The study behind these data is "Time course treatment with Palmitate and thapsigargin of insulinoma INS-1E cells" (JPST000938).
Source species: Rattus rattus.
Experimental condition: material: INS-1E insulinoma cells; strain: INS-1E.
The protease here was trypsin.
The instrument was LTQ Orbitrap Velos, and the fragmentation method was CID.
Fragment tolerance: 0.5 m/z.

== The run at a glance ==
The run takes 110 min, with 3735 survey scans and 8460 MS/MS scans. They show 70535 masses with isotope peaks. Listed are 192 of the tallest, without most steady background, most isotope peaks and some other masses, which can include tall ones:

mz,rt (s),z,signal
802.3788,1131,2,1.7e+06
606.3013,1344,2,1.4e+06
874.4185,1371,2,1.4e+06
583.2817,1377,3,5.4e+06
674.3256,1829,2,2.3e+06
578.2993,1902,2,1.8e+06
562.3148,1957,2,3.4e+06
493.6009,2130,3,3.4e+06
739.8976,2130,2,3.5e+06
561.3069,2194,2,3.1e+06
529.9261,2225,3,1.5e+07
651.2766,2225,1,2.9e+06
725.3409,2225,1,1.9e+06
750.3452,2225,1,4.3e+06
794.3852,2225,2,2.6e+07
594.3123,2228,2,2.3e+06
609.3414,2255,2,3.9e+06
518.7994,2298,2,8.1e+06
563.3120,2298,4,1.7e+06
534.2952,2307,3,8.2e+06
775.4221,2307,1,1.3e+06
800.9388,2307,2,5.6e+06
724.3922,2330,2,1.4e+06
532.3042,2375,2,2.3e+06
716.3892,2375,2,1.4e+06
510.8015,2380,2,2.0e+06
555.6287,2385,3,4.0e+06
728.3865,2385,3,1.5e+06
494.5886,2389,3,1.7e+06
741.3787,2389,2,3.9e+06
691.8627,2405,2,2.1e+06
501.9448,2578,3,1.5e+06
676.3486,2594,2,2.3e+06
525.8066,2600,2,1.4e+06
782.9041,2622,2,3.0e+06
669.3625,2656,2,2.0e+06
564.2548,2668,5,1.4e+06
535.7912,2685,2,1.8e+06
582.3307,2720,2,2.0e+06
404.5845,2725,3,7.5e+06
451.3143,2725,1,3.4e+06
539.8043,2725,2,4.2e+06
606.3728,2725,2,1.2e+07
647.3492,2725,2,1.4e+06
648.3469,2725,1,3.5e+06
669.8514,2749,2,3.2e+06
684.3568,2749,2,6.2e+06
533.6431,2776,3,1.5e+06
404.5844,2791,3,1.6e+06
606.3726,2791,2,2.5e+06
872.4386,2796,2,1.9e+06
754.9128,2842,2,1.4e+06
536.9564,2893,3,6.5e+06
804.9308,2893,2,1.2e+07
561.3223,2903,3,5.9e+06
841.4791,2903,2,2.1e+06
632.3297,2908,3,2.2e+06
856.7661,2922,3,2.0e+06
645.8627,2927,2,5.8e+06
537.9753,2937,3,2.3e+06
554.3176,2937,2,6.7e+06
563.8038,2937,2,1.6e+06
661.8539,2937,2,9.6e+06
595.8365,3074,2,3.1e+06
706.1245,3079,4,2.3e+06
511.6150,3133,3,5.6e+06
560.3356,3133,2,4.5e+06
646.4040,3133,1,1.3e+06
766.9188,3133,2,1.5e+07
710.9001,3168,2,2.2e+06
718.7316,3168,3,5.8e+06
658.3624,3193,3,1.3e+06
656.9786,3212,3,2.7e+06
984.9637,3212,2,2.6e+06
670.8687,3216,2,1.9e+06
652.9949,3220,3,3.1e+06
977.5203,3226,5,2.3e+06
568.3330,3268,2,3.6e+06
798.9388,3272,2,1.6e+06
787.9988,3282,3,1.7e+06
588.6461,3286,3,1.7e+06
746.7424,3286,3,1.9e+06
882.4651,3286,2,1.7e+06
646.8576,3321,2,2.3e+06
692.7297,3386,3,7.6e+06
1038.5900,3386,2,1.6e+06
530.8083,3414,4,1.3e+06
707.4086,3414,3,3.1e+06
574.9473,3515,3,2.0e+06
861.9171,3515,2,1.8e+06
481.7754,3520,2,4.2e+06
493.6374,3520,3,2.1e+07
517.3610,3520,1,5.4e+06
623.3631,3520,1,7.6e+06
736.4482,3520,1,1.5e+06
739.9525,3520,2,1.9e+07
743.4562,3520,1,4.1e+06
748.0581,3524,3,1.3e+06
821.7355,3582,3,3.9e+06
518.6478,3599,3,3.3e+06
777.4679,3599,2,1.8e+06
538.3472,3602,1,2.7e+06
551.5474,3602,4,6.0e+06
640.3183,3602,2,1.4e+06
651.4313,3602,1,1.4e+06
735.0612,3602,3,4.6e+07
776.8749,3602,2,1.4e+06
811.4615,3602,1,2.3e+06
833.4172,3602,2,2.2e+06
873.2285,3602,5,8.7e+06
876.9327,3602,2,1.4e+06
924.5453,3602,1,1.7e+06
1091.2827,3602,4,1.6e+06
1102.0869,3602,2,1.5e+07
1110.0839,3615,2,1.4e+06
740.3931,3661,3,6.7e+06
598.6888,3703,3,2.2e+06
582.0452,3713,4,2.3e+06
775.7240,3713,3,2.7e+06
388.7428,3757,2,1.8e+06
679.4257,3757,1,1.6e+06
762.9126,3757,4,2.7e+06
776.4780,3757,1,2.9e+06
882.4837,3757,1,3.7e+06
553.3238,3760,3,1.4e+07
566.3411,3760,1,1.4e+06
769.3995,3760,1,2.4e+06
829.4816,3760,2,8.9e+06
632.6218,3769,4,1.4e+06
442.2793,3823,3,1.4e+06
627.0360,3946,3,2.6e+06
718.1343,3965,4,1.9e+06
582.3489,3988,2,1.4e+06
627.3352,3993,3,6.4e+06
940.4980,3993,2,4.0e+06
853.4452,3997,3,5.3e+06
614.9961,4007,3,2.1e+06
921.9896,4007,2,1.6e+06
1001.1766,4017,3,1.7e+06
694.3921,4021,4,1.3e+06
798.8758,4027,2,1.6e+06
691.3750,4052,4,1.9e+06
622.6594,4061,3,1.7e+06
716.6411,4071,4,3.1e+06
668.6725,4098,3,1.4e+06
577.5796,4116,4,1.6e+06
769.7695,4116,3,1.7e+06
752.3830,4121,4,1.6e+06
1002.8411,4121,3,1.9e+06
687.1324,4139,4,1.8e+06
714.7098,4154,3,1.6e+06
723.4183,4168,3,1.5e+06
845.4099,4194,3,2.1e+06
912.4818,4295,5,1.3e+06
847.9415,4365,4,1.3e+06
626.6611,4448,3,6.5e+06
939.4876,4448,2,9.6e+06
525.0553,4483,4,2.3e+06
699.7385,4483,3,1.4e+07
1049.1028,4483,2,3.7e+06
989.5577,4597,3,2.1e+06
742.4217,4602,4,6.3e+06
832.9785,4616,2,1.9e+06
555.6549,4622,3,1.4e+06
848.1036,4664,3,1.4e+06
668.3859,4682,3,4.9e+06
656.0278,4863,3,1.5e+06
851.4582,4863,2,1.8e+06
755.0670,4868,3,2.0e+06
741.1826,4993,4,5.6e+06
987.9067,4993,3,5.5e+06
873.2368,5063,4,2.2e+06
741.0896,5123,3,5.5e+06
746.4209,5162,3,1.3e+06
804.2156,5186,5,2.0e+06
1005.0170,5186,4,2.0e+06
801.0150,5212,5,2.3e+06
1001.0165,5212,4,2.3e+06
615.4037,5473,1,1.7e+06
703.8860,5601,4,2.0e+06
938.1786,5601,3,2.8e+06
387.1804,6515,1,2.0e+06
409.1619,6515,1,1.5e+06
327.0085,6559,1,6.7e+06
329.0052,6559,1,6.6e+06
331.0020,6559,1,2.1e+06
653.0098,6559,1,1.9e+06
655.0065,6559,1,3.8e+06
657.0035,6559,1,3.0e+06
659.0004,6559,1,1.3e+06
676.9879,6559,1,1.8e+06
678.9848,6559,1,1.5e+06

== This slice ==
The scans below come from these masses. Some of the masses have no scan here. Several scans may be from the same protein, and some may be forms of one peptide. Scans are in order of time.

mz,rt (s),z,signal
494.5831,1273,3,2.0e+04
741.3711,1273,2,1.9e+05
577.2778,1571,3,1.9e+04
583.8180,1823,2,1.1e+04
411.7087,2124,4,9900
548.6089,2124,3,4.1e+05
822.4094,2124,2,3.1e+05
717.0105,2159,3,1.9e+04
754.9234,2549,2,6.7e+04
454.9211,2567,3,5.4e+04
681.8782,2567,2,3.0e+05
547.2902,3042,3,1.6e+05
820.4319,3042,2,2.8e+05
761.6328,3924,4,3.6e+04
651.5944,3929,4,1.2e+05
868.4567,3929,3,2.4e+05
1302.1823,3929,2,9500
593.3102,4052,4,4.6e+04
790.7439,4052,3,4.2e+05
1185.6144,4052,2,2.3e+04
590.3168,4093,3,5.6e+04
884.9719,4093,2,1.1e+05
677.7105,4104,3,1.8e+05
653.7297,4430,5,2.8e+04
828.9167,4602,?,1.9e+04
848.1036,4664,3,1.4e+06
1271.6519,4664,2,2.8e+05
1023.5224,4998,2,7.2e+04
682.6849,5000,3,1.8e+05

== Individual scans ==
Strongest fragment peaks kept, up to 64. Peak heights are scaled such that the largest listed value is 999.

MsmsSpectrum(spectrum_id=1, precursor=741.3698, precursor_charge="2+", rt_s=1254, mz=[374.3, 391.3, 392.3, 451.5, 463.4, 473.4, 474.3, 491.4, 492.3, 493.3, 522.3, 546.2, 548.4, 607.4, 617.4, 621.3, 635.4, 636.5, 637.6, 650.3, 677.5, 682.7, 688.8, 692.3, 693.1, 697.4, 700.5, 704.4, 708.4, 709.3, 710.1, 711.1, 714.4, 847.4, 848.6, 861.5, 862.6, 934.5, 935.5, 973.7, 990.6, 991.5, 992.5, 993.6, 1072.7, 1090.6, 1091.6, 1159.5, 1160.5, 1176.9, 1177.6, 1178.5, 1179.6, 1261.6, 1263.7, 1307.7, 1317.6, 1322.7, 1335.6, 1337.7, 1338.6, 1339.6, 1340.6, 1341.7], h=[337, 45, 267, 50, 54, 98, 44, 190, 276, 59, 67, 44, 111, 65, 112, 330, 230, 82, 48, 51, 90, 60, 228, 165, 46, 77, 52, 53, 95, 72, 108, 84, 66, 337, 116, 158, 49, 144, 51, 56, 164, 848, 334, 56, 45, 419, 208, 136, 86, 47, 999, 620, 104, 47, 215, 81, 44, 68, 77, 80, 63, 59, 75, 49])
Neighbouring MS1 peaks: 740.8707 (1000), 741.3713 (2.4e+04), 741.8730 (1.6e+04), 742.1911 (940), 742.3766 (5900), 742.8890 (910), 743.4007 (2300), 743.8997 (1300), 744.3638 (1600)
Annotation:
  991.5 y_9
  1090.6 y_10
  847.4 y_7
  992.5 y_9+i
  621.3 y_5
  492.3 y_4
  392.3 b_1
  635.4 b_4
  1091.6 y_10+i
  491.4 b_2
  990.6 b_7
  861.5 b_6
  934.5 y_8
  848.6 y_7+i
  617.4 b_4-H2O
  548.4 b_3
  473.4 b_2-H2O
  636.5 b_4+i
  1307.7 b_10
  714.4 b_5-H2O
  607.4 a_4
  493.3 y_4+i
  463.4 a_2
  935.5 y_8+i
  862.6 b_6+i
Leading candidate: [iTRAQ8plex]-SVGSPEESTER (secure, 98%)
From: Nuclear receptor coactivator 7 (Ncoa7, F1LWN1, Rattus norvegicus)

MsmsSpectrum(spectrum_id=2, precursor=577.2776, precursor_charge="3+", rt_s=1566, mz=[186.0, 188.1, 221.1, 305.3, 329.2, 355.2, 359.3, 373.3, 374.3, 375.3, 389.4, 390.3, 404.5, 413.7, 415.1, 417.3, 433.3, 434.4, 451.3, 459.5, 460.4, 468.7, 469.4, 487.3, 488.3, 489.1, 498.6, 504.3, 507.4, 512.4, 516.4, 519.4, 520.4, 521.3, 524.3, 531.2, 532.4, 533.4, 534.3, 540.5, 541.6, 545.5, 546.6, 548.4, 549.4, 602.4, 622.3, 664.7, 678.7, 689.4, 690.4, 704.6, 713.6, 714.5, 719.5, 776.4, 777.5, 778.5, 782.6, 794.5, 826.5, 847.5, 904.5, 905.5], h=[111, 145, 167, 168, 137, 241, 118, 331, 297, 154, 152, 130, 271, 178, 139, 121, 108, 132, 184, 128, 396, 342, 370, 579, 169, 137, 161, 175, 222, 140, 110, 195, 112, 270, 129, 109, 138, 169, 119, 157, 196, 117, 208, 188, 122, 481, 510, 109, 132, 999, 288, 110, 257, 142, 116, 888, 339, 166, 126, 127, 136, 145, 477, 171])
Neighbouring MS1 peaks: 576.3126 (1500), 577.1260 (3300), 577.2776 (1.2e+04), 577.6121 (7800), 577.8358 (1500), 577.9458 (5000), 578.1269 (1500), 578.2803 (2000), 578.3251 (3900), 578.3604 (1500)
Annotation:
  689.4 y_6
  776.4 b_4
  487.3 y_4
  622.3 b_8(2+)
  602.4 y_5
  904.5 b_5
  469.4 y_4-H2O
  777.5 b_4+i
  374.3 y_3
  690.4 y_6+i
  521.3 b_6(2+)
  519.4 b_2
  413.7 y_7(2+)
  905.5 b_5+i
  488.3 y_4+i
  512.4 b_6-H2O(2+)
  826.5 y_7
Leading candidate: [iTRAQ8plex]-VDC[Carbamidomethyl]D[Dehydrated]QHSDIAQR (favoured, 80%); or [iTRAQ8plex]-VD[Dehydrated]C[Carbamidomethyl]DQHSDIAQR (outside chance, 10%)
From: Endoplasmic reticulum resident protein 44 (Erp44, A6KJF6, Rattus norvegicus)

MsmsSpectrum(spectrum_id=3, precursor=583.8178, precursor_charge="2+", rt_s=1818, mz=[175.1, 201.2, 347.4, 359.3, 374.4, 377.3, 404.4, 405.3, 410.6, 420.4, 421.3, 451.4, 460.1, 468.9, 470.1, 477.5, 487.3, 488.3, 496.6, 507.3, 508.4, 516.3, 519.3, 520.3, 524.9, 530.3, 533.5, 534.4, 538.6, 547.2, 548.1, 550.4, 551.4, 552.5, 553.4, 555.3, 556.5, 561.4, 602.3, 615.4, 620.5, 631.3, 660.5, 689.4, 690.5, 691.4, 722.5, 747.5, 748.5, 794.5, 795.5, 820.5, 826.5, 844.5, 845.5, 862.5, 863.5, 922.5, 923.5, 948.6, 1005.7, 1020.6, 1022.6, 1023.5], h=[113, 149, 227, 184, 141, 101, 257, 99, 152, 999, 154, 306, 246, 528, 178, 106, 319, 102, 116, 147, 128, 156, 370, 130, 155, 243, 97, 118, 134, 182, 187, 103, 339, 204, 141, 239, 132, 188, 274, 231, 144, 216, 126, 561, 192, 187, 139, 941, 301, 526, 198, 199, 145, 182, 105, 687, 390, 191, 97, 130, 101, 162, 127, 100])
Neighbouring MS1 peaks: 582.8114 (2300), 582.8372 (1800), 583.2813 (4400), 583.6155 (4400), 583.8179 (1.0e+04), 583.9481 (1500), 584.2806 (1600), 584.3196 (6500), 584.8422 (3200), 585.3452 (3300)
Annotation:
  420.4 b_1
  747.5 y_7
  748.5 y_7+i
  602.3 b_3-H2O
  347.4 y_3
  820.5 b_5
  547.2 y_5
  421.3 b_1+i
  507.3 b_2
  620.5 b_3
  374.4 y_7(2+)
  660.5 y_6
  175.1 y_1
Leading candidate: [iTRAQ8plex]-DSLAEATR (secure, 98%)
From: Rho family-interacting cell polarization regulator 1 (Ripor1, Q4FZU8, Rattus norvegicus)

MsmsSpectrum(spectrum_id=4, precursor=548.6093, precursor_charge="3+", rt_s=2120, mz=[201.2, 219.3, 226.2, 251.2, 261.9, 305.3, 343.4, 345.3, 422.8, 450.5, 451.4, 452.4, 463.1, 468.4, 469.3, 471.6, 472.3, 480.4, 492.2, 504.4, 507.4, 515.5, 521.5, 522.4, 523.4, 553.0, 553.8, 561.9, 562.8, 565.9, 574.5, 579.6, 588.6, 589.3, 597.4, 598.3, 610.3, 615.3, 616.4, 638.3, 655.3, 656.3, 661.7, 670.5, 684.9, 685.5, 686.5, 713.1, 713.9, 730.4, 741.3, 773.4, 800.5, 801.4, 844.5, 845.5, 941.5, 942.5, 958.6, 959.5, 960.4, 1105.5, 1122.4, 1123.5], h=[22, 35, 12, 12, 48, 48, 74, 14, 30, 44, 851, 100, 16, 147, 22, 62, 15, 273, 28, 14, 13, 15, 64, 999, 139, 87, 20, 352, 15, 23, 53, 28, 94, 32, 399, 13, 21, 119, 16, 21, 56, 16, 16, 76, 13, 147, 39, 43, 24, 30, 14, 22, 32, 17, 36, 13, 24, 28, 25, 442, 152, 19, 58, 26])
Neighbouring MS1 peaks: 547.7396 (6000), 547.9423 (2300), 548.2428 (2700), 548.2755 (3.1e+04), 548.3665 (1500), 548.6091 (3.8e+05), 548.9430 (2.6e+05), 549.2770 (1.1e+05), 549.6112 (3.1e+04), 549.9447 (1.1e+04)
Annotation:
  522.4 y_2
  451.4 y_1
  959.5 b_5
  597.4 b_7(2+)
  561.9 b_6(2+)
  480.4 b_5(2+)
  960.4 b_5+i
  468.4 b_1
  685.5 y_3
  523.4 y_2+i
  615.3 b_2
  452.4 y_1+i
  588.6 y_7(2+) or b_7-H2O(2+)
  553.0 b_6-H2O(2+)
  343.4 y_3(2+)
  1122.4 b_6
  261.9 y_2(2+)
  686.5 y_3+i
  844.5 b_4
  800.5 y_4
  730.4 b_3
  422.8 b_4(2+)
  942.5 b_5-NH3
  1123.5 b_6+i
  941.5 b_5-H2O
  469.3 b_1+i
  801.4 y_4+i
  616.4 b_2+i
  845.5 b_4+i
Leading candidate: [iTRAQ8plex]-YM[Oxidation]DNDYAK[iTRAQ8plex] (secure, 99%)
From: Gamma-soluble NSF attachment protein (Napg, A6IXL2, Rattus norvegicus)

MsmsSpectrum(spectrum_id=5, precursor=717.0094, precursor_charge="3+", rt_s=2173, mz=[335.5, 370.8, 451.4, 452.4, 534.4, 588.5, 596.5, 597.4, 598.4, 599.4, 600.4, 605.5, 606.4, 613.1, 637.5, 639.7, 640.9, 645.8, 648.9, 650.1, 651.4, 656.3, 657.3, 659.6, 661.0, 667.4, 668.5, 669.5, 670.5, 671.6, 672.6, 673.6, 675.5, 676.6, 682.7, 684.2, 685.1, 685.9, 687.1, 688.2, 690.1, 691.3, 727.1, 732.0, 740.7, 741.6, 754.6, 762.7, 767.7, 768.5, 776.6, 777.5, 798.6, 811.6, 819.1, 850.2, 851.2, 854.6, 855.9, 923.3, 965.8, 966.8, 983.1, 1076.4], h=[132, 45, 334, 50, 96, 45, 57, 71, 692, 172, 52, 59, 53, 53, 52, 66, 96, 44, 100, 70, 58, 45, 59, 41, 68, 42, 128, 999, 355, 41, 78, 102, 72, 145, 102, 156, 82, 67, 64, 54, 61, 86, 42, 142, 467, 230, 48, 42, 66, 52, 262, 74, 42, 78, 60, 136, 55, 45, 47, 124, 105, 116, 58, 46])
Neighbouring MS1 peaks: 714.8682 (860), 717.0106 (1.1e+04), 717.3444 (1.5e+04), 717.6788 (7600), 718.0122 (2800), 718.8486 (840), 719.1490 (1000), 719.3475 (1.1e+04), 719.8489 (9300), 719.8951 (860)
Annotation:
  669.5 y_3
  598.4 y_2
  740.7 b_13(2+)
  670.5 y_3+i
  451.4 y_1
  776.6 b_14(2+)
  599.4 y_2+i
  676.6 y_9(2+)
  732.0 b_13-H2O(2+)
  850.2 b_15(2+)
  335.5 y_3(2+)
  819.1 y_11(2+)
  651.4 y_3-H2O
  983.1 y_14(2+)
  596.5 b_10(2+)
  452.4 y_1+i
  754.6 y_10(2+)
  1076.4 b_9
  854.6 y_12(2+)
  798.6 b_7
Leading candidate: LAEQAERYDDMASAM[Oxidation]K[iTRAQ8plex] (probable, 95%)
From: 14-3-3 protein eta (Ywhah, P68511, Rattus norvegicus)

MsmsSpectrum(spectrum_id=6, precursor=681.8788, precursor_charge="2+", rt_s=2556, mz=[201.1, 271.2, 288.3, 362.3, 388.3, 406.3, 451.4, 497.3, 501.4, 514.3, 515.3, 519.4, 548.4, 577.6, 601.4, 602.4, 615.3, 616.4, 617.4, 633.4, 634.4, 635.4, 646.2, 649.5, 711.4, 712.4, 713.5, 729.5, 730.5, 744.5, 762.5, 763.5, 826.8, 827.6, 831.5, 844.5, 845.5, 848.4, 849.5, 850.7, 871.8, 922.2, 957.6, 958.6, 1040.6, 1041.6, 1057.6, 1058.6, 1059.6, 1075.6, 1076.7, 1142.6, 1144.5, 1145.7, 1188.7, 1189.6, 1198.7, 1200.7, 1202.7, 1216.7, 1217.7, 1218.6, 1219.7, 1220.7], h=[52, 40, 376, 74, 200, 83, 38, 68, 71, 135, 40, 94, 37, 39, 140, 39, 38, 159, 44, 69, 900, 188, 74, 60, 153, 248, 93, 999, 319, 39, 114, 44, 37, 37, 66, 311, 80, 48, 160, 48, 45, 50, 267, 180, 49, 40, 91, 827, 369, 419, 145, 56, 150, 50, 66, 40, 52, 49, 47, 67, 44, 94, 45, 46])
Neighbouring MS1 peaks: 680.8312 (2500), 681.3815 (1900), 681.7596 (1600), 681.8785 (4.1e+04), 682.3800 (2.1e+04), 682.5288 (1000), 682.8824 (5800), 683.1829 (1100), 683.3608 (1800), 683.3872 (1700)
Annotation:
  729.5 y_6
  634.4 b_3
  1058.6 b_7-NH3
  1075.6 b_7
  288.3 y_2
  1059.6 b_7-NH3+i
  730.5 y_6+i
  844.5 y_7
  957.6 y_8
  712.4 y_6-NH3
  635.4 b_3+i
  958.6 y_8+i
  849.5 b_5
  616.4 b_3-H2O
  711.4 y_6-H2O
  1076.7 b_7+i
  601.4 y_5
  514.3 y_4
  762.5 b_4
  519.4 b_2
  713.5 y_6-NH3+i
  1057.6 b_7-H2O
  406.3 b_1
  845.5 y_7+i
  501.4 b_2-H2O
  497.3 y_4-NH3
  831.5 b_5-H2O
  1188.7 b_8
  850.7 b_5+i
  763.5 b_4+i
  271.2 y_2-NH3
  515.3 y_4+i
  1189.6 b_8+i
  602.4 y_5+i
  744.5 b_4-H2O
Leading candidate: [iTRAQ8plex]-TLDQSPELR (secure, 99%)
From: Serine/threonine-protein kinase mTOR (Mtor, P42346, Rattus norvegicus)

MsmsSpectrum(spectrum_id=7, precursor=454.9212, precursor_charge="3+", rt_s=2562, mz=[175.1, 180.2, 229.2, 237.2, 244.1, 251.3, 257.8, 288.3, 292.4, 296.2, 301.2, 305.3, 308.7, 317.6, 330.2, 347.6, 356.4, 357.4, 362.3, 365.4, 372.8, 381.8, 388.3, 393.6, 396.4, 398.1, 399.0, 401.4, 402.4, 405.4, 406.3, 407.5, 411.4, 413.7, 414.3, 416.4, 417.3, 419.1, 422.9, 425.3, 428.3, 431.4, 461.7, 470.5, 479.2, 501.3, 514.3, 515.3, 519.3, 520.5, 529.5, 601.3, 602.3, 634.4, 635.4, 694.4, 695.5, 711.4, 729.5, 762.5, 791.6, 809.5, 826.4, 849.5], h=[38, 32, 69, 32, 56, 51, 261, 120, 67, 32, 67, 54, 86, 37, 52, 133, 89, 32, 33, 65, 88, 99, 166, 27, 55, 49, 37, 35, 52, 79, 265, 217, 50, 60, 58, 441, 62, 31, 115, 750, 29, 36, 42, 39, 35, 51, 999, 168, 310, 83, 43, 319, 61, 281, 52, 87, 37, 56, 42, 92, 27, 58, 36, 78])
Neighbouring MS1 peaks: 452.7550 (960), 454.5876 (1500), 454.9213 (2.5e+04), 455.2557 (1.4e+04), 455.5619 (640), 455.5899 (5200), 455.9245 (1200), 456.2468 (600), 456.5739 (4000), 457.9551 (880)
The same neutral mass as scan 6, in a different charge state and at about the same time. The peaks in common include scan 6's b_2, b_3, b_4, b_5, y_2, y_4, y_5 and y_6.
Annotation:
  514.3 y_4
  425.3 b_5(2+)
  416.4 b_5-H2O(2+)
  601.3 y_5
  519.3 b_2
  634.4 b_3
  406.3 b_1
  257.8 y_4(2+)
  515.3 y_4+i
  288.3 y_2
  422.9 y_7(2+)
  381.8 b_4(2+)
  762.5 b_4
  356.4 y_6-H2O(2+)
  372.8 b_4-H2O(2+)
  520.5 b_2+i
  849.5 b_5
  301.2 y_5(2+)
  365.4 y_6(2+)
  602.3 y_5+i
  635.4 b_3+i
  501.3 b_2-H2O
  729.5 y_6
  175.1 y_1
Leading candidate: [iTRAQ8plex]-TLDQSPELR (secure, 99%)
From: Serine/threonine-protein kinase mTOR (Mtor, P42346, Rattus norvegicus)

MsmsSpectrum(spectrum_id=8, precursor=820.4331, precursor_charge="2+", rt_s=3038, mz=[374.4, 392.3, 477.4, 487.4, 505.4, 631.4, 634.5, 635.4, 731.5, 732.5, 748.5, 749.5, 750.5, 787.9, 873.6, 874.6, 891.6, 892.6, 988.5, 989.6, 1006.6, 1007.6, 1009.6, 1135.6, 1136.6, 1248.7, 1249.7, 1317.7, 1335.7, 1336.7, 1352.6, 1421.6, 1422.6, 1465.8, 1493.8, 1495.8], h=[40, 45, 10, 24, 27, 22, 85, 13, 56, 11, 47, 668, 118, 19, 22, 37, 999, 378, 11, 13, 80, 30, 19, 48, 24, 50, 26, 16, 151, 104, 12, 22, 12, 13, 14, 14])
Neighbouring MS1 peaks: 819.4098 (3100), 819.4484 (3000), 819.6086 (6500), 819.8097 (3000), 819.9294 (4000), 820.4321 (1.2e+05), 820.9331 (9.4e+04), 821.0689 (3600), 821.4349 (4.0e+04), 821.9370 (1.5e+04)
Annotation:
  891.6 y_7
  749.5 b_4
  892.6 y_7+i
  1335.7 b_9-NH3
  750.5 b_4+i
  1336.7 b_9-NH3+i
  634.5 b_3
  1006.6 y_8
  731.5 b_4-H2O
  1248.7 y_10
  1135.6 y_9
  392.3 b_1
  874.6 y_7-NH3
  1007.6 y_8+i
  505.4 b_2
  1249.7 y_10+i
  1136.6 y_9+i
  487.4 b_2-H2O
  631.4 y_5
  873.6 y_7-H2O
  1009.6 b_6
  635.4 b_3+i
  989.6 y_8-NH3
  1465.8 b_10
  732.5 b_4-H2O+i
  477.4 a_2
Leading candidate: [iTRAQ8plex]-SLEDPYSQQIR (secure, 99%)
From: Integrator complex subunit 7 (Ints7, A0ABK0LTG8, Rattus norvegicus)

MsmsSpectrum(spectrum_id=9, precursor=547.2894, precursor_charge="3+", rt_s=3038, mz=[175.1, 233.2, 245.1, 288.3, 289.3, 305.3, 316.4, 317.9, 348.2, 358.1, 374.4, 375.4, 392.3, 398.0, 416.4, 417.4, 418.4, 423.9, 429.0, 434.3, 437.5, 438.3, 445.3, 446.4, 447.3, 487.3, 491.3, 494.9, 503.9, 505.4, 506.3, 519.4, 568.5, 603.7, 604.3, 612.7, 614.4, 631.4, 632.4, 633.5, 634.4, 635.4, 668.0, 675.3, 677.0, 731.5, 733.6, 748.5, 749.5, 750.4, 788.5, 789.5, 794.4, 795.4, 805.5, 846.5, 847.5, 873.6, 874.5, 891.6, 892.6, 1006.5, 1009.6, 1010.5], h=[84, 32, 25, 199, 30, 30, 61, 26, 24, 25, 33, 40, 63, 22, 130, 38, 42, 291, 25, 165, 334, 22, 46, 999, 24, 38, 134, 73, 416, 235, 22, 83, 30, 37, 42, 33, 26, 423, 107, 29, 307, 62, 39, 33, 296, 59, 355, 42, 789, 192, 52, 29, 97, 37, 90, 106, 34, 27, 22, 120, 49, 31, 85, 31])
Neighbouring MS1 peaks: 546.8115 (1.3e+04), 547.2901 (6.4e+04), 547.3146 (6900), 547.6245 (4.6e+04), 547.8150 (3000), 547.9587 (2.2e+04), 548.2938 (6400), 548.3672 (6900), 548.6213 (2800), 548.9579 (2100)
Same neutral mass as scan 8, at another charge and at about the same time. Recurring here: scan 8's b_1, b_2, b_3, b_4, b_6, y_5, y_7 and y_8.
Annotation:
  446.4 y_7(2+)
  749.5 b_4
  631.4 y_5
  503.9 y_8(2+)
  733.6 b_10(2+)
  437.5 y_7-H2O(2+)
  634.4 b_3
  677.0 b_9(2+)
  423.9 b_5(2+)
  505.4 b_2
  288.3 y_2
  750.4 b_4+i
  416.4 y_3
  891.6 y_7
  632.4 y_5+i
  846.5 b_5
  794.4 y_6
  1009.6 b_6
  175.1 y_1
  392.3 b_1
  635.4 b_3+i
  316.4 y_5(2+)
  731.5 b_4-H2O
  892.6 y_7+i
  417.4 y_3+i
  487.3 b_2-H2O
  795.4 y_6+i
  847.5 b_5+i
  1006.5 y_8
  1010.5 b_6+i
  568.5 y_9(2+)
  614.4 y_5-NH3
  398.0 y_6(2+)
  506.3 b_2+i
Leading candidate: [iTRAQ8plex]-SLEDPYSQQIR (secure, 99%)
From: Integrator complex subunit 7 (Ints7, A0ABK0LTG8, Rattus norvegicus)

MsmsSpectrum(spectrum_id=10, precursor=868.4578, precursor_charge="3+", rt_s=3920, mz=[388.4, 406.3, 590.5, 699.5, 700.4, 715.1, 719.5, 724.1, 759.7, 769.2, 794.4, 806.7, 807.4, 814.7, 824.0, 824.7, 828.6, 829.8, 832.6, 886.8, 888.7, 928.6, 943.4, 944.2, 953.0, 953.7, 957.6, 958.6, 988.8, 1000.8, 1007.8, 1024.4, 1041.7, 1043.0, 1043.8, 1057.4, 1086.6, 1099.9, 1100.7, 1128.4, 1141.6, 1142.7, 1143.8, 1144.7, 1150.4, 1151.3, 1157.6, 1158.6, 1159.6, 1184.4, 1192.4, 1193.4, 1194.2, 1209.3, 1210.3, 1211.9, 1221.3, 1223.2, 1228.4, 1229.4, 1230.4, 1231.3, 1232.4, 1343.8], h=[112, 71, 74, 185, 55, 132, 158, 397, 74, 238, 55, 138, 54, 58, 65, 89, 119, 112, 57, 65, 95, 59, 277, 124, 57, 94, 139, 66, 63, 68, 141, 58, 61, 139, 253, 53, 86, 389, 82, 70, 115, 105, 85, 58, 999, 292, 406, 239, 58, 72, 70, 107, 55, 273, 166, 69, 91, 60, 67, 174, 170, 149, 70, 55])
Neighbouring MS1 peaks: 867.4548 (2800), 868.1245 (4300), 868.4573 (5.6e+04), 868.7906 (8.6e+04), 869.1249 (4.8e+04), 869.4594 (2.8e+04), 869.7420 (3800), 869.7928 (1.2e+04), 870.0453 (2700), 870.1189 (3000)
Annotation:
  1157.6 y_11
  724.1 b_11(2+)
  1099.9 y_21(2+)
  943.4 y_18(2+)
  1209.3 b_20(2+)
  1158.6 y_11+i
  699.5 y_7
  719.5 b_4
  1007.8 y_19(2+)
  957.6 y_9
  1043.0 y_20(2+)
  806.7 b_20(3+)
  715.1 b_11-H2O(2+)
  828.6 y_8
  888.7 b_14(2+)
  1086.6 y_10
  759.7 b_12(2+)
  590.5 b_3
  406.3 b_1
  958.6 y_9+i
  886.8 y_17(2+)
  824.0 b_13(2+)
  988.8 b_16(2+)
  928.6 b_6-H2O
  953.0 b_15(2+)
  832.6 b_5
  1343.8 y_13
  700.4 y_7+i
Leading candidate: [iTRAQ8plex]-TLAEINASRADAEEEAATRIPA (secure, 99%)
From: Cytoplasmic dynein 1 intermediate chain 2 (Dync1i2, Q62871, Rattus norvegicus)

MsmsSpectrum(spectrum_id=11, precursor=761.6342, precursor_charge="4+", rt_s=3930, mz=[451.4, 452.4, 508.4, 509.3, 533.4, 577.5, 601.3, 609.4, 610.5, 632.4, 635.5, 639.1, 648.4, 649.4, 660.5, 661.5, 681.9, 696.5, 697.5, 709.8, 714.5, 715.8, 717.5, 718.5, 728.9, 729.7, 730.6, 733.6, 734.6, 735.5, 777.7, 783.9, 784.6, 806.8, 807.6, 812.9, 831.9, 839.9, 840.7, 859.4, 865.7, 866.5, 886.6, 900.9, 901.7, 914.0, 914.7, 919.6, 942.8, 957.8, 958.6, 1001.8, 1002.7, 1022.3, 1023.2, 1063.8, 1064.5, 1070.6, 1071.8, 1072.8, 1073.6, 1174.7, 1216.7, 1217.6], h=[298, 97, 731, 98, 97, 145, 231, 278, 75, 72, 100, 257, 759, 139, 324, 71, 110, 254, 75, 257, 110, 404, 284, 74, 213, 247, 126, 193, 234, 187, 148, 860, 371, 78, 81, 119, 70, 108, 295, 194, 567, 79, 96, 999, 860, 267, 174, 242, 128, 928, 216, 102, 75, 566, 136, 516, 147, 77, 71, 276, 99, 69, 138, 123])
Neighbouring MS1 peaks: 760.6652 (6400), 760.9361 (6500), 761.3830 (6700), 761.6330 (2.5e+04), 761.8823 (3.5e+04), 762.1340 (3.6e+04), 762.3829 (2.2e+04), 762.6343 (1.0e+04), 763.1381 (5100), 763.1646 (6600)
Annotation:
  900.9 b_14(2+)
  957.8 b_15(2+)
  783.9 b_12(2+)
  508.4 y_2
  865.7 b_13(2+)
  1022.3 b_16(2+)
  1063.8 b_17-H2O(2+)
  451.4 y_1
  609.4 y_3
  1072.8 b_17(2+)
  696.5 y_4
  734.6 b_11(2+)
  509.3 y_2+i
  452.4 y_1+i
  610.5 y_3+i
  697.5 y_4+i
  1174.7 b_19(2+)
Leading candidate: [iTRAQ8plex]-GGEATRM[Oxidation]EEGEVYAIETFGSTGK[iTRAQ8plex] (secure, 99%)
From: Methionine aminopeptidase 2 (Metap2, P38062, Rattus norvegicus)

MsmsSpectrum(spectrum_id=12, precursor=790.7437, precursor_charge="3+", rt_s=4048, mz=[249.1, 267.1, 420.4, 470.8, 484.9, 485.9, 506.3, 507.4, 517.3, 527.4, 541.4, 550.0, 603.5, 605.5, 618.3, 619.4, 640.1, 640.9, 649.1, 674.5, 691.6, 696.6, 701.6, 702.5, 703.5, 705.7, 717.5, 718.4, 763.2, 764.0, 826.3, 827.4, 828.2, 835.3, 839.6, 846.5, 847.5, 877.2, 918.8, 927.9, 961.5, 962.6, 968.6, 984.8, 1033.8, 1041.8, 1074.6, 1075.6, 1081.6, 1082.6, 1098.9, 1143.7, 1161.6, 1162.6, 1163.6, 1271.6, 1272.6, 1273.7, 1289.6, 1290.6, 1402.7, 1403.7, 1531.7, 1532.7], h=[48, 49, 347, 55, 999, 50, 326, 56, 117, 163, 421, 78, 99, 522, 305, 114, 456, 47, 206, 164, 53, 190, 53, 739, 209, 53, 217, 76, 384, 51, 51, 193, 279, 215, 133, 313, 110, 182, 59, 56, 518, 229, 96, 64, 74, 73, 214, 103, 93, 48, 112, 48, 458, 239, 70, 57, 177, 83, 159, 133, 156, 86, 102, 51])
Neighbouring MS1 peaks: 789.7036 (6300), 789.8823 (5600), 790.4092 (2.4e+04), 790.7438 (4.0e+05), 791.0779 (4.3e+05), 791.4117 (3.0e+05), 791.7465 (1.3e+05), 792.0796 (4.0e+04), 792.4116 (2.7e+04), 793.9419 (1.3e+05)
Annotation:
  484.9 b_6(2+)
  702.5 b_4
  605.5 b_8(2+)
  961.5 y_8
  1161.6 y_10
  640.1 b_9-H2O(2+)
  541.4 b_7(2+)
  763.2 b_11(2+)
  420.4 b_5(2+)
  506.3 b_2
  846.5 y_7
  618.3 y_5
  1162.6 y_10+i
  962.6 y_8+i
  717.5 y_6
  835.3 y_14(2+)
  1074.6 y_9
  703.5 b_4+i
  649.1 b_9(2+)
  827.4 b_12(2+)
  696.6 b_10-H2O(2+)
  877.2 b_13(2+)
  1272.6 y_11-NH3
  674.5 a_4
  1289.6 y_11
  1402.7 y_12
  839.6 b_5
  1290.6 y_11+i
  517.3 y_4
  619.4 y_5+i
  1098.9 b_17(2+)
  847.5 y_7+i
  1075.6 y_9+i
  1531.7 y_13
  603.5 b_3
  968.6 b_6
  1081.6 b_7
  1403.7 y_12+i
  1273.7 y_11-NH3+i
  718.4 y_6+i
  984.8 b_15(2+)
  507.4 b_2+i
  927.9 b_14(2+)
  705.7 b_10(2+)
  1532.7 y_13+i
  1143.7 y_10-H2O
  1082.6 b_7+i
Leading candidate: [iTRAQ8plex]-SNPVHEIQSLDEVTNLDR (secure, 99%)
From: Endoplasmic reticulum resident protein 44 (Erp44, A6KJF6, Rattus norvegicus)

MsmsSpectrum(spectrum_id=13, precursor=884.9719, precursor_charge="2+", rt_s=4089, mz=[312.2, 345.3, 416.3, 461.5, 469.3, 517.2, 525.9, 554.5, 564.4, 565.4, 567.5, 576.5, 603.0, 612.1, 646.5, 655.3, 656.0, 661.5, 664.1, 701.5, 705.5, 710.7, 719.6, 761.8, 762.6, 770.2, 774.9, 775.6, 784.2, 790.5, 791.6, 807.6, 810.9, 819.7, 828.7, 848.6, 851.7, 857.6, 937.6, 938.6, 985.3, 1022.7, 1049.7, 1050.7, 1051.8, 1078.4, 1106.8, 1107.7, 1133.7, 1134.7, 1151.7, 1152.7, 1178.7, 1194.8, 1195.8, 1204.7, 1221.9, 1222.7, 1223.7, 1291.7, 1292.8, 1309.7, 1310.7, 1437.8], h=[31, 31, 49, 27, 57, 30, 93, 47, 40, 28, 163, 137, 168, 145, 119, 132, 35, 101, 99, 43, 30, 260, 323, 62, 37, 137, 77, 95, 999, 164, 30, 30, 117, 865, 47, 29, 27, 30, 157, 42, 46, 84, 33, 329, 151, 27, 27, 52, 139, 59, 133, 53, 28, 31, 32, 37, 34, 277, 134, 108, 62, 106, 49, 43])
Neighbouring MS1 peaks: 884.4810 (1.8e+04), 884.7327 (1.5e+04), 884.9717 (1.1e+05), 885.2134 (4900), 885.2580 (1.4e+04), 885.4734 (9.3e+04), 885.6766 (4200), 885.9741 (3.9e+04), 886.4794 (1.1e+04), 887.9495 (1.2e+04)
Annotation:
  784.2 b_11(2+)
  819.7 b_12(2+)
  1050.7 b_6
  719.6 y_7
  1222.7 b_8
  790.5 b_4
  937.6 b_5
  1051.8 b_6+i
  612.1 b_8(2+)
  1133.7 b_7-H2O
  576.5 b_7(2+)
  1223.7 b_8+i
  1151.7 b_7
  1291.7 y_12-NH3 or b_9-H2O
  1309.7 b_9
  661.5 b_3
  525.9 b_6(2+)
  1022.7 a_6
  1152.7 b_7+i
  1310.7 b_9+i
  701.5 y_7-H2O
  1437.8 b_10
  938.6 b_5+i
  1204.7 b_8-H2O
  1194.8 a_8
  791.6 b_4+i
  461.5 b_1
Leading candidate: [iTRAQ8plex]-RAEEFLTASQEAL (secure, 99%)
From: Serine/threonine-protein phosphatase 2A 56 kDa regulatory subunit (Ppp2r5d, A0A8I6A6K6, Rattus norvegicus)

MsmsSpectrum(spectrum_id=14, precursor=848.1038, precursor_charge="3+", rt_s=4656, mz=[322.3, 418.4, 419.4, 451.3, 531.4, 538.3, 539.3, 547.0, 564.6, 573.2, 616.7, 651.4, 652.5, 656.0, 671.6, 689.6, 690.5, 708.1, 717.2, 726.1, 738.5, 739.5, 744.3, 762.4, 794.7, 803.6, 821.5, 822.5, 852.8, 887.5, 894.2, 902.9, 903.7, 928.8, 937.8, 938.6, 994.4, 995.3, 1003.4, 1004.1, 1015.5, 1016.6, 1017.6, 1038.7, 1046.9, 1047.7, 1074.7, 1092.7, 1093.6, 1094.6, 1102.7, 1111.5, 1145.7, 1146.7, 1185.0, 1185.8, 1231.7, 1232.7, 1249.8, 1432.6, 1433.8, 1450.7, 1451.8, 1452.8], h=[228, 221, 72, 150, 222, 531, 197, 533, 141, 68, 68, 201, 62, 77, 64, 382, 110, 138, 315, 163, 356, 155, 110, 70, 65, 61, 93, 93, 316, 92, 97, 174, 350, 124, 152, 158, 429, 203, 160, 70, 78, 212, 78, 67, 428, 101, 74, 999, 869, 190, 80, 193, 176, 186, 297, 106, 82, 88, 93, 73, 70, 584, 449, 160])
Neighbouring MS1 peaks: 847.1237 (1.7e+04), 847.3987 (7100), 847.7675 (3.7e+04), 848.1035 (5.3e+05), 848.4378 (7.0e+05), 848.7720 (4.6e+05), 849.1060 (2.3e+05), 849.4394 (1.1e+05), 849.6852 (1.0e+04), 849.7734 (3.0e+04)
Annotation:
  1092.7 y_10
  1093.6 y_10+i
  1450.7 b_10
  547.0 y_10(2+)
  538.3 y_4
  1451.8 b_10+i
  994.4 b_16-H2O(2+)
  1046.9 b_17(2+)
  689.6 b_4
  738.5 y_6
  852.8 b_13(2+)
  717.2 b_10-H2O(2+)
  1185.0 b_19(2+)
  322.3 y_2
  531.4 b_2
  418.4 b_1
  1016.6 b_7
  651.4 y_5
  539.3 y_4+i
  1111.5 b_18(2+)
  1145.7 b_8
  902.9 b_14(2+)
  726.1 b_10(2+)
  1003.4 b_16(2+)
  938.6 y_8
  739.5 y_6+i
  937.8 b_15-H2O(2+)
  451.3 y_3
  690.5 b_4+i
  894.2 b_14-H2O(2+)
  821.5 y_7-H2O
  887.5 b_6
  1232.7 b_9
  1017.6 b_7+i
  656.0 y_11(2+)
  1074.7 y_10-H2O
  419.4 b_1+i
  671.6 b_4-H2O
  652.5 y_5+i
Leading candidate: [iTRAQ8plex]-LLGTPTEESW[Dioxidation]PGVTSISEFR (probable, 90%)
From: Cyclin-dependent kinase 18 (Cdk18, O35832, Rattus norvegicus)

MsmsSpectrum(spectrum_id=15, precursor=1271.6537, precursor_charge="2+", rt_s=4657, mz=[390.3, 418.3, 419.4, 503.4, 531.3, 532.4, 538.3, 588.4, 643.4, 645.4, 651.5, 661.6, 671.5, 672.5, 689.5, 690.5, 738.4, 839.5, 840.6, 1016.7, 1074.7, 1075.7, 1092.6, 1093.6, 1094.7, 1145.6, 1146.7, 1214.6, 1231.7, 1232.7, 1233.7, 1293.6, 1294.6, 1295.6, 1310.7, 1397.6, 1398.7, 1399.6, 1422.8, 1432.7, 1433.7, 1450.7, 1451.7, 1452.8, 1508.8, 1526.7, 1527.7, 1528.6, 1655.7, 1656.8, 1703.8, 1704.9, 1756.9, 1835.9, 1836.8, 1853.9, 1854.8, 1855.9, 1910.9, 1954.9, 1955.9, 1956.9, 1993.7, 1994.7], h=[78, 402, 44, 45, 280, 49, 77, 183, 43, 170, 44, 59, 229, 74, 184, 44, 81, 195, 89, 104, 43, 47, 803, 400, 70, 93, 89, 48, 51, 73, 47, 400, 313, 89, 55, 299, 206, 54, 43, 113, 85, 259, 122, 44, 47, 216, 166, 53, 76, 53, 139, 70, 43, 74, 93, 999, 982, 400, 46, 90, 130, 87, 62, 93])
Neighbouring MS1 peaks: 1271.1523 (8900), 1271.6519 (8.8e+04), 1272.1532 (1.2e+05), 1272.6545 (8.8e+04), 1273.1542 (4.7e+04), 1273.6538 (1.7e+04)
The same neutral mass as scan 14, in a different charge state and at about the same time. Recurring here: scan 14's b_7, b_8, b_9, b_10, y_4, y_5, y_6 and y_10.
Annotation:
  1853.9 y_16
  1854.8 y_16+i
  1092.6 y_10
  418.3 b_1
  1093.6 y_10+i
  1293.6 y_11-NH3
  1294.6 y_11-NH3+i
  1397.6 y_12
  531.3 b_2
  1450.7 b_10
  671.5 b_4-H2O
  1526.7 y_13
  1398.7 y_12+i
  839.5 y_7
  689.5 b_4
  588.4 b_3
  1527.7 y_13+i
  1703.8 b_13
  1955.9 y_17+i
  1451.7 b_10+i
  1432.7 b_10-H2O
  1016.7 b_7
  1145.6 b_8
  1836.8 y_16-NH3
  1954.9 y_17
  840.6 y_7+i
  1433.7 b_10-H2O+i
  738.4 y_6
  390.3 a_1
  538.3 y_4
  1655.7 y_14
  672.5 b_4-H2O+i
  1835.9 y_16-H2O
  1232.7 b_9
  1704.9 b_13+i
  661.6 a_4
  1310.7 y_11
  1656.8 y_14+i
  532.4 b_2+i
  1214.6 b_9-H2O
  1233.7 b_9+i
  1075.7 y_10-NH3
  1508.8 y_13-H2O
  503.4 a_2
  419.4 b_1+i
  651.5 y_5
  690.5 b_4+i
  1422.8 a_10
  1756.9 y_15
  1074.7 y_10-H2O
Leading candidate: [iTRAQ8plex]-LLGTPTEESW[Dioxidation]PGVTSISEFR (probable, 90%)
From: Cyclin-dependent kinase 18 (Cdk18, O35832, Rattus norvegicus)

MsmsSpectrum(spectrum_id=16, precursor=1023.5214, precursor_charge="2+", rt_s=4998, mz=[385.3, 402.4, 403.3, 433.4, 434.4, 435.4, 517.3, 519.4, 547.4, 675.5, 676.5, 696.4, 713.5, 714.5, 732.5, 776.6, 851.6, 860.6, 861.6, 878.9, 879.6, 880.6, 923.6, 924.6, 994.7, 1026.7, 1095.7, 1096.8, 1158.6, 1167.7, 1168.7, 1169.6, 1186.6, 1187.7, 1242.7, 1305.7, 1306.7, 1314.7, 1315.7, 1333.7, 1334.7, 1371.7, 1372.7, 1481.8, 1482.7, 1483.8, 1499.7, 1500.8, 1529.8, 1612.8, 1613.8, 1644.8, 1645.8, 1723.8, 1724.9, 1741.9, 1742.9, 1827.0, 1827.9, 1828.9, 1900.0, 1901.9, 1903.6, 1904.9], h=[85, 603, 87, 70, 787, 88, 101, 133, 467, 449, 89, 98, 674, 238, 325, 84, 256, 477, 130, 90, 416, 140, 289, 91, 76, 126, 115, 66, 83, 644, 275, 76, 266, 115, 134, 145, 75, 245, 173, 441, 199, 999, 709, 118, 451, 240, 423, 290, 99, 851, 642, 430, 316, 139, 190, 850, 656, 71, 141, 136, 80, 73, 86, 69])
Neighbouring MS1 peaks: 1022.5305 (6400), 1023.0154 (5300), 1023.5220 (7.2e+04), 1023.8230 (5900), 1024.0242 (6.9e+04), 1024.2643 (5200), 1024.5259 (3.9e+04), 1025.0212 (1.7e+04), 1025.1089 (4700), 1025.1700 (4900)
Annotation:
  1371.7 y_11
  1612.8 y_13
  1741.9 b_12-NH3
  434.4 b_1
  1372.7 y_11+i
  713.5 y_6
  1742.9 b_12-NH3+i
  1167.7 y_9
  1613.8 y_13+i
  402.4 y_3
  860.6 y_7
  547.4 b_2
  1482.7 y_12-NH3
  675.5 b_3
  1333.7 b_8
  1644.8 b_11
  1499.7 y_12
  879.6 b_5
  732.5 b_4
  1645.8 b_11+i
  1500.8 y_12+i
  1186.6 b_7
  851.6 a_5
  1314.7 y_10
  1483.8 y_12-NH3+i
  1334.7 b_8+i
  1305.7 a_8
  880.6 b_5+i
  519.4 a_2
  1026.7 b_6
  1481.8 y_12-H2O
  1187.7 b_7+i
  517.3 y_4
  1529.8 b_10
  696.4 y_6-NH3
  676.5 b_3+i
  435.4 b_1+i
  403.3 y_3+i
  385.3 y_3-NH3
Leading candidate: [iTRAQ8plex]-EIQGFFC[Carbamidomethyl]FPVDNLR (secure, 99%)
From: Phosphoribosyl pyrophosphate synthase-associated protein 1 (Prpsap1, Q63468, Rattus norvegicus)

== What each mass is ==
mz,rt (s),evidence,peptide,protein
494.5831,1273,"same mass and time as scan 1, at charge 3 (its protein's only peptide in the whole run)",[iTRAQ8plex]-SVGSPEESTER,Ncoa7 (rests on one peptide)
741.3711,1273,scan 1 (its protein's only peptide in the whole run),[iTRAQ8plex]-SVGSPEESTER,Ncoa7 (rests on one peptide)
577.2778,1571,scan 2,[iTRAQ8plex]-VDC[Carbamidomethyl]D[Dehydrated]QHSDIAQR (site uncertain),Erp44
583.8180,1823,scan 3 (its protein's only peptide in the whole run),[iTRAQ8plex]-DSLAEATR,Ripor1 (rests on one peptide)
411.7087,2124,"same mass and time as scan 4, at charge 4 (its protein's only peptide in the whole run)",[iTRAQ8plex]-YM[Oxidation]DNDYAK[iTRAQ8plex],Napg (rests on one peptide)
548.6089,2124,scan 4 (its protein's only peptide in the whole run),[iTRAQ8plex]-YM[Oxidation]DNDYAK[iTRAQ8plex],Napg (rests on one peptide)
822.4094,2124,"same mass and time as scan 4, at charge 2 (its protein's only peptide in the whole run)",[iTRAQ8plex]-YM[Oxidation]DNDYAK[iTRAQ8plex],Napg (rests on one peptide)
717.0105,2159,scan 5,LAEQAERYDDMASAM[Oxidation]K[iTRAQ8plex],Ywhah
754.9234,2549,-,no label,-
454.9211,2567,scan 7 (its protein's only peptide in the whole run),[iTRAQ8plex]-TLDQSPELR,Mtor (rests on one peptide)
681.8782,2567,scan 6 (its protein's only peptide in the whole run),[iTRAQ8plex]-TLDQSPELR,Mtor (rests on one peptide)
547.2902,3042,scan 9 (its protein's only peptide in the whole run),[iTRAQ8plex]-SLEDPYSQQIR,Ints7 (rests on one peptide)
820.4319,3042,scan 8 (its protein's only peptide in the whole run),[iTRAQ8plex]-SLEDPYSQQIR,Ints7 (rests on one peptide)
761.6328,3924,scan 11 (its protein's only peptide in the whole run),[iTRAQ8plex]-GGEATRM[Oxidation]EEGEVYAIETFGSTGK[iTRAQ8plex],Metap2 (rests on one peptide)
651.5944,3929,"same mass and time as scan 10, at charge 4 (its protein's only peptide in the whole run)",[iTRAQ8plex]-TLAEINASRADAEEEAATRIPA,Dync1i2 (rests on one peptide)
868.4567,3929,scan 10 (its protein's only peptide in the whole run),[iTRAQ8plex]-TLAEINASRADAEEEAATRIPA,Dync1i2 (rests on one peptide)
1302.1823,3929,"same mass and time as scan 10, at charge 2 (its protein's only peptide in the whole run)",[iTRAQ8plex]-TLAEINASRADAEEEAATRIPA,Dync1i2 (rests on one peptide)
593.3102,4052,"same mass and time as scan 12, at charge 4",[iTRAQ8plex]-SNPVHEIQSLDEVTNLDR,Erp44
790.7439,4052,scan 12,[iTRAQ8plex]-SNPVHEIQSLDEVTNLDR,Erp44
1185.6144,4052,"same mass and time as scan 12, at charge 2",[iTRAQ8plex]-SNPVHEIQSLDEVTNLDR,Erp44
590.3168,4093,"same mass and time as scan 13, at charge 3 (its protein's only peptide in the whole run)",[iTRAQ8plex]-RAEEFLTASQEAL,Ppp2r5d (rests on one peptide)
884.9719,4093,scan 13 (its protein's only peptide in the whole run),[iTRAQ8plex]-RAEEFLTASQEAL,Ppp2r5d (rests on one peptide)
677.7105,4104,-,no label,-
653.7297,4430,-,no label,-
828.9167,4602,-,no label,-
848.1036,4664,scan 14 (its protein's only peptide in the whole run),[iTRAQ8plex]-LLGTPTEESW[Dioxidation]PGVTSISEFR,Cdk18 (rests on one peptide)
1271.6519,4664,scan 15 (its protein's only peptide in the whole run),[iTRAQ8plex]-LLGTPTEESW[Dioxidation]PGVTSISEFR,Cdk18 (rests on one peptide)
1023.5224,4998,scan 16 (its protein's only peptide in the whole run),[iTRAQ8plex]-EIQGFFC[Carbamidomethyl]FPVDNLR,Prpsap1 (rests on one peptide)
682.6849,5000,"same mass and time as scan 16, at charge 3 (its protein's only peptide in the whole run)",[iTRAQ8plex]-EIQGFFC[Carbamidomethyl]FPVDNLR,Prpsap1 (rests on one peptide)

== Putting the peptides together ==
- Scans 2 and 12: 2 peptides of Endoplasmic reticulum resident protein 44 (Erp44, A6KJF6, Rattus norvegicus). These scans cover residues 90-101 and 141-158 of its 406 residues.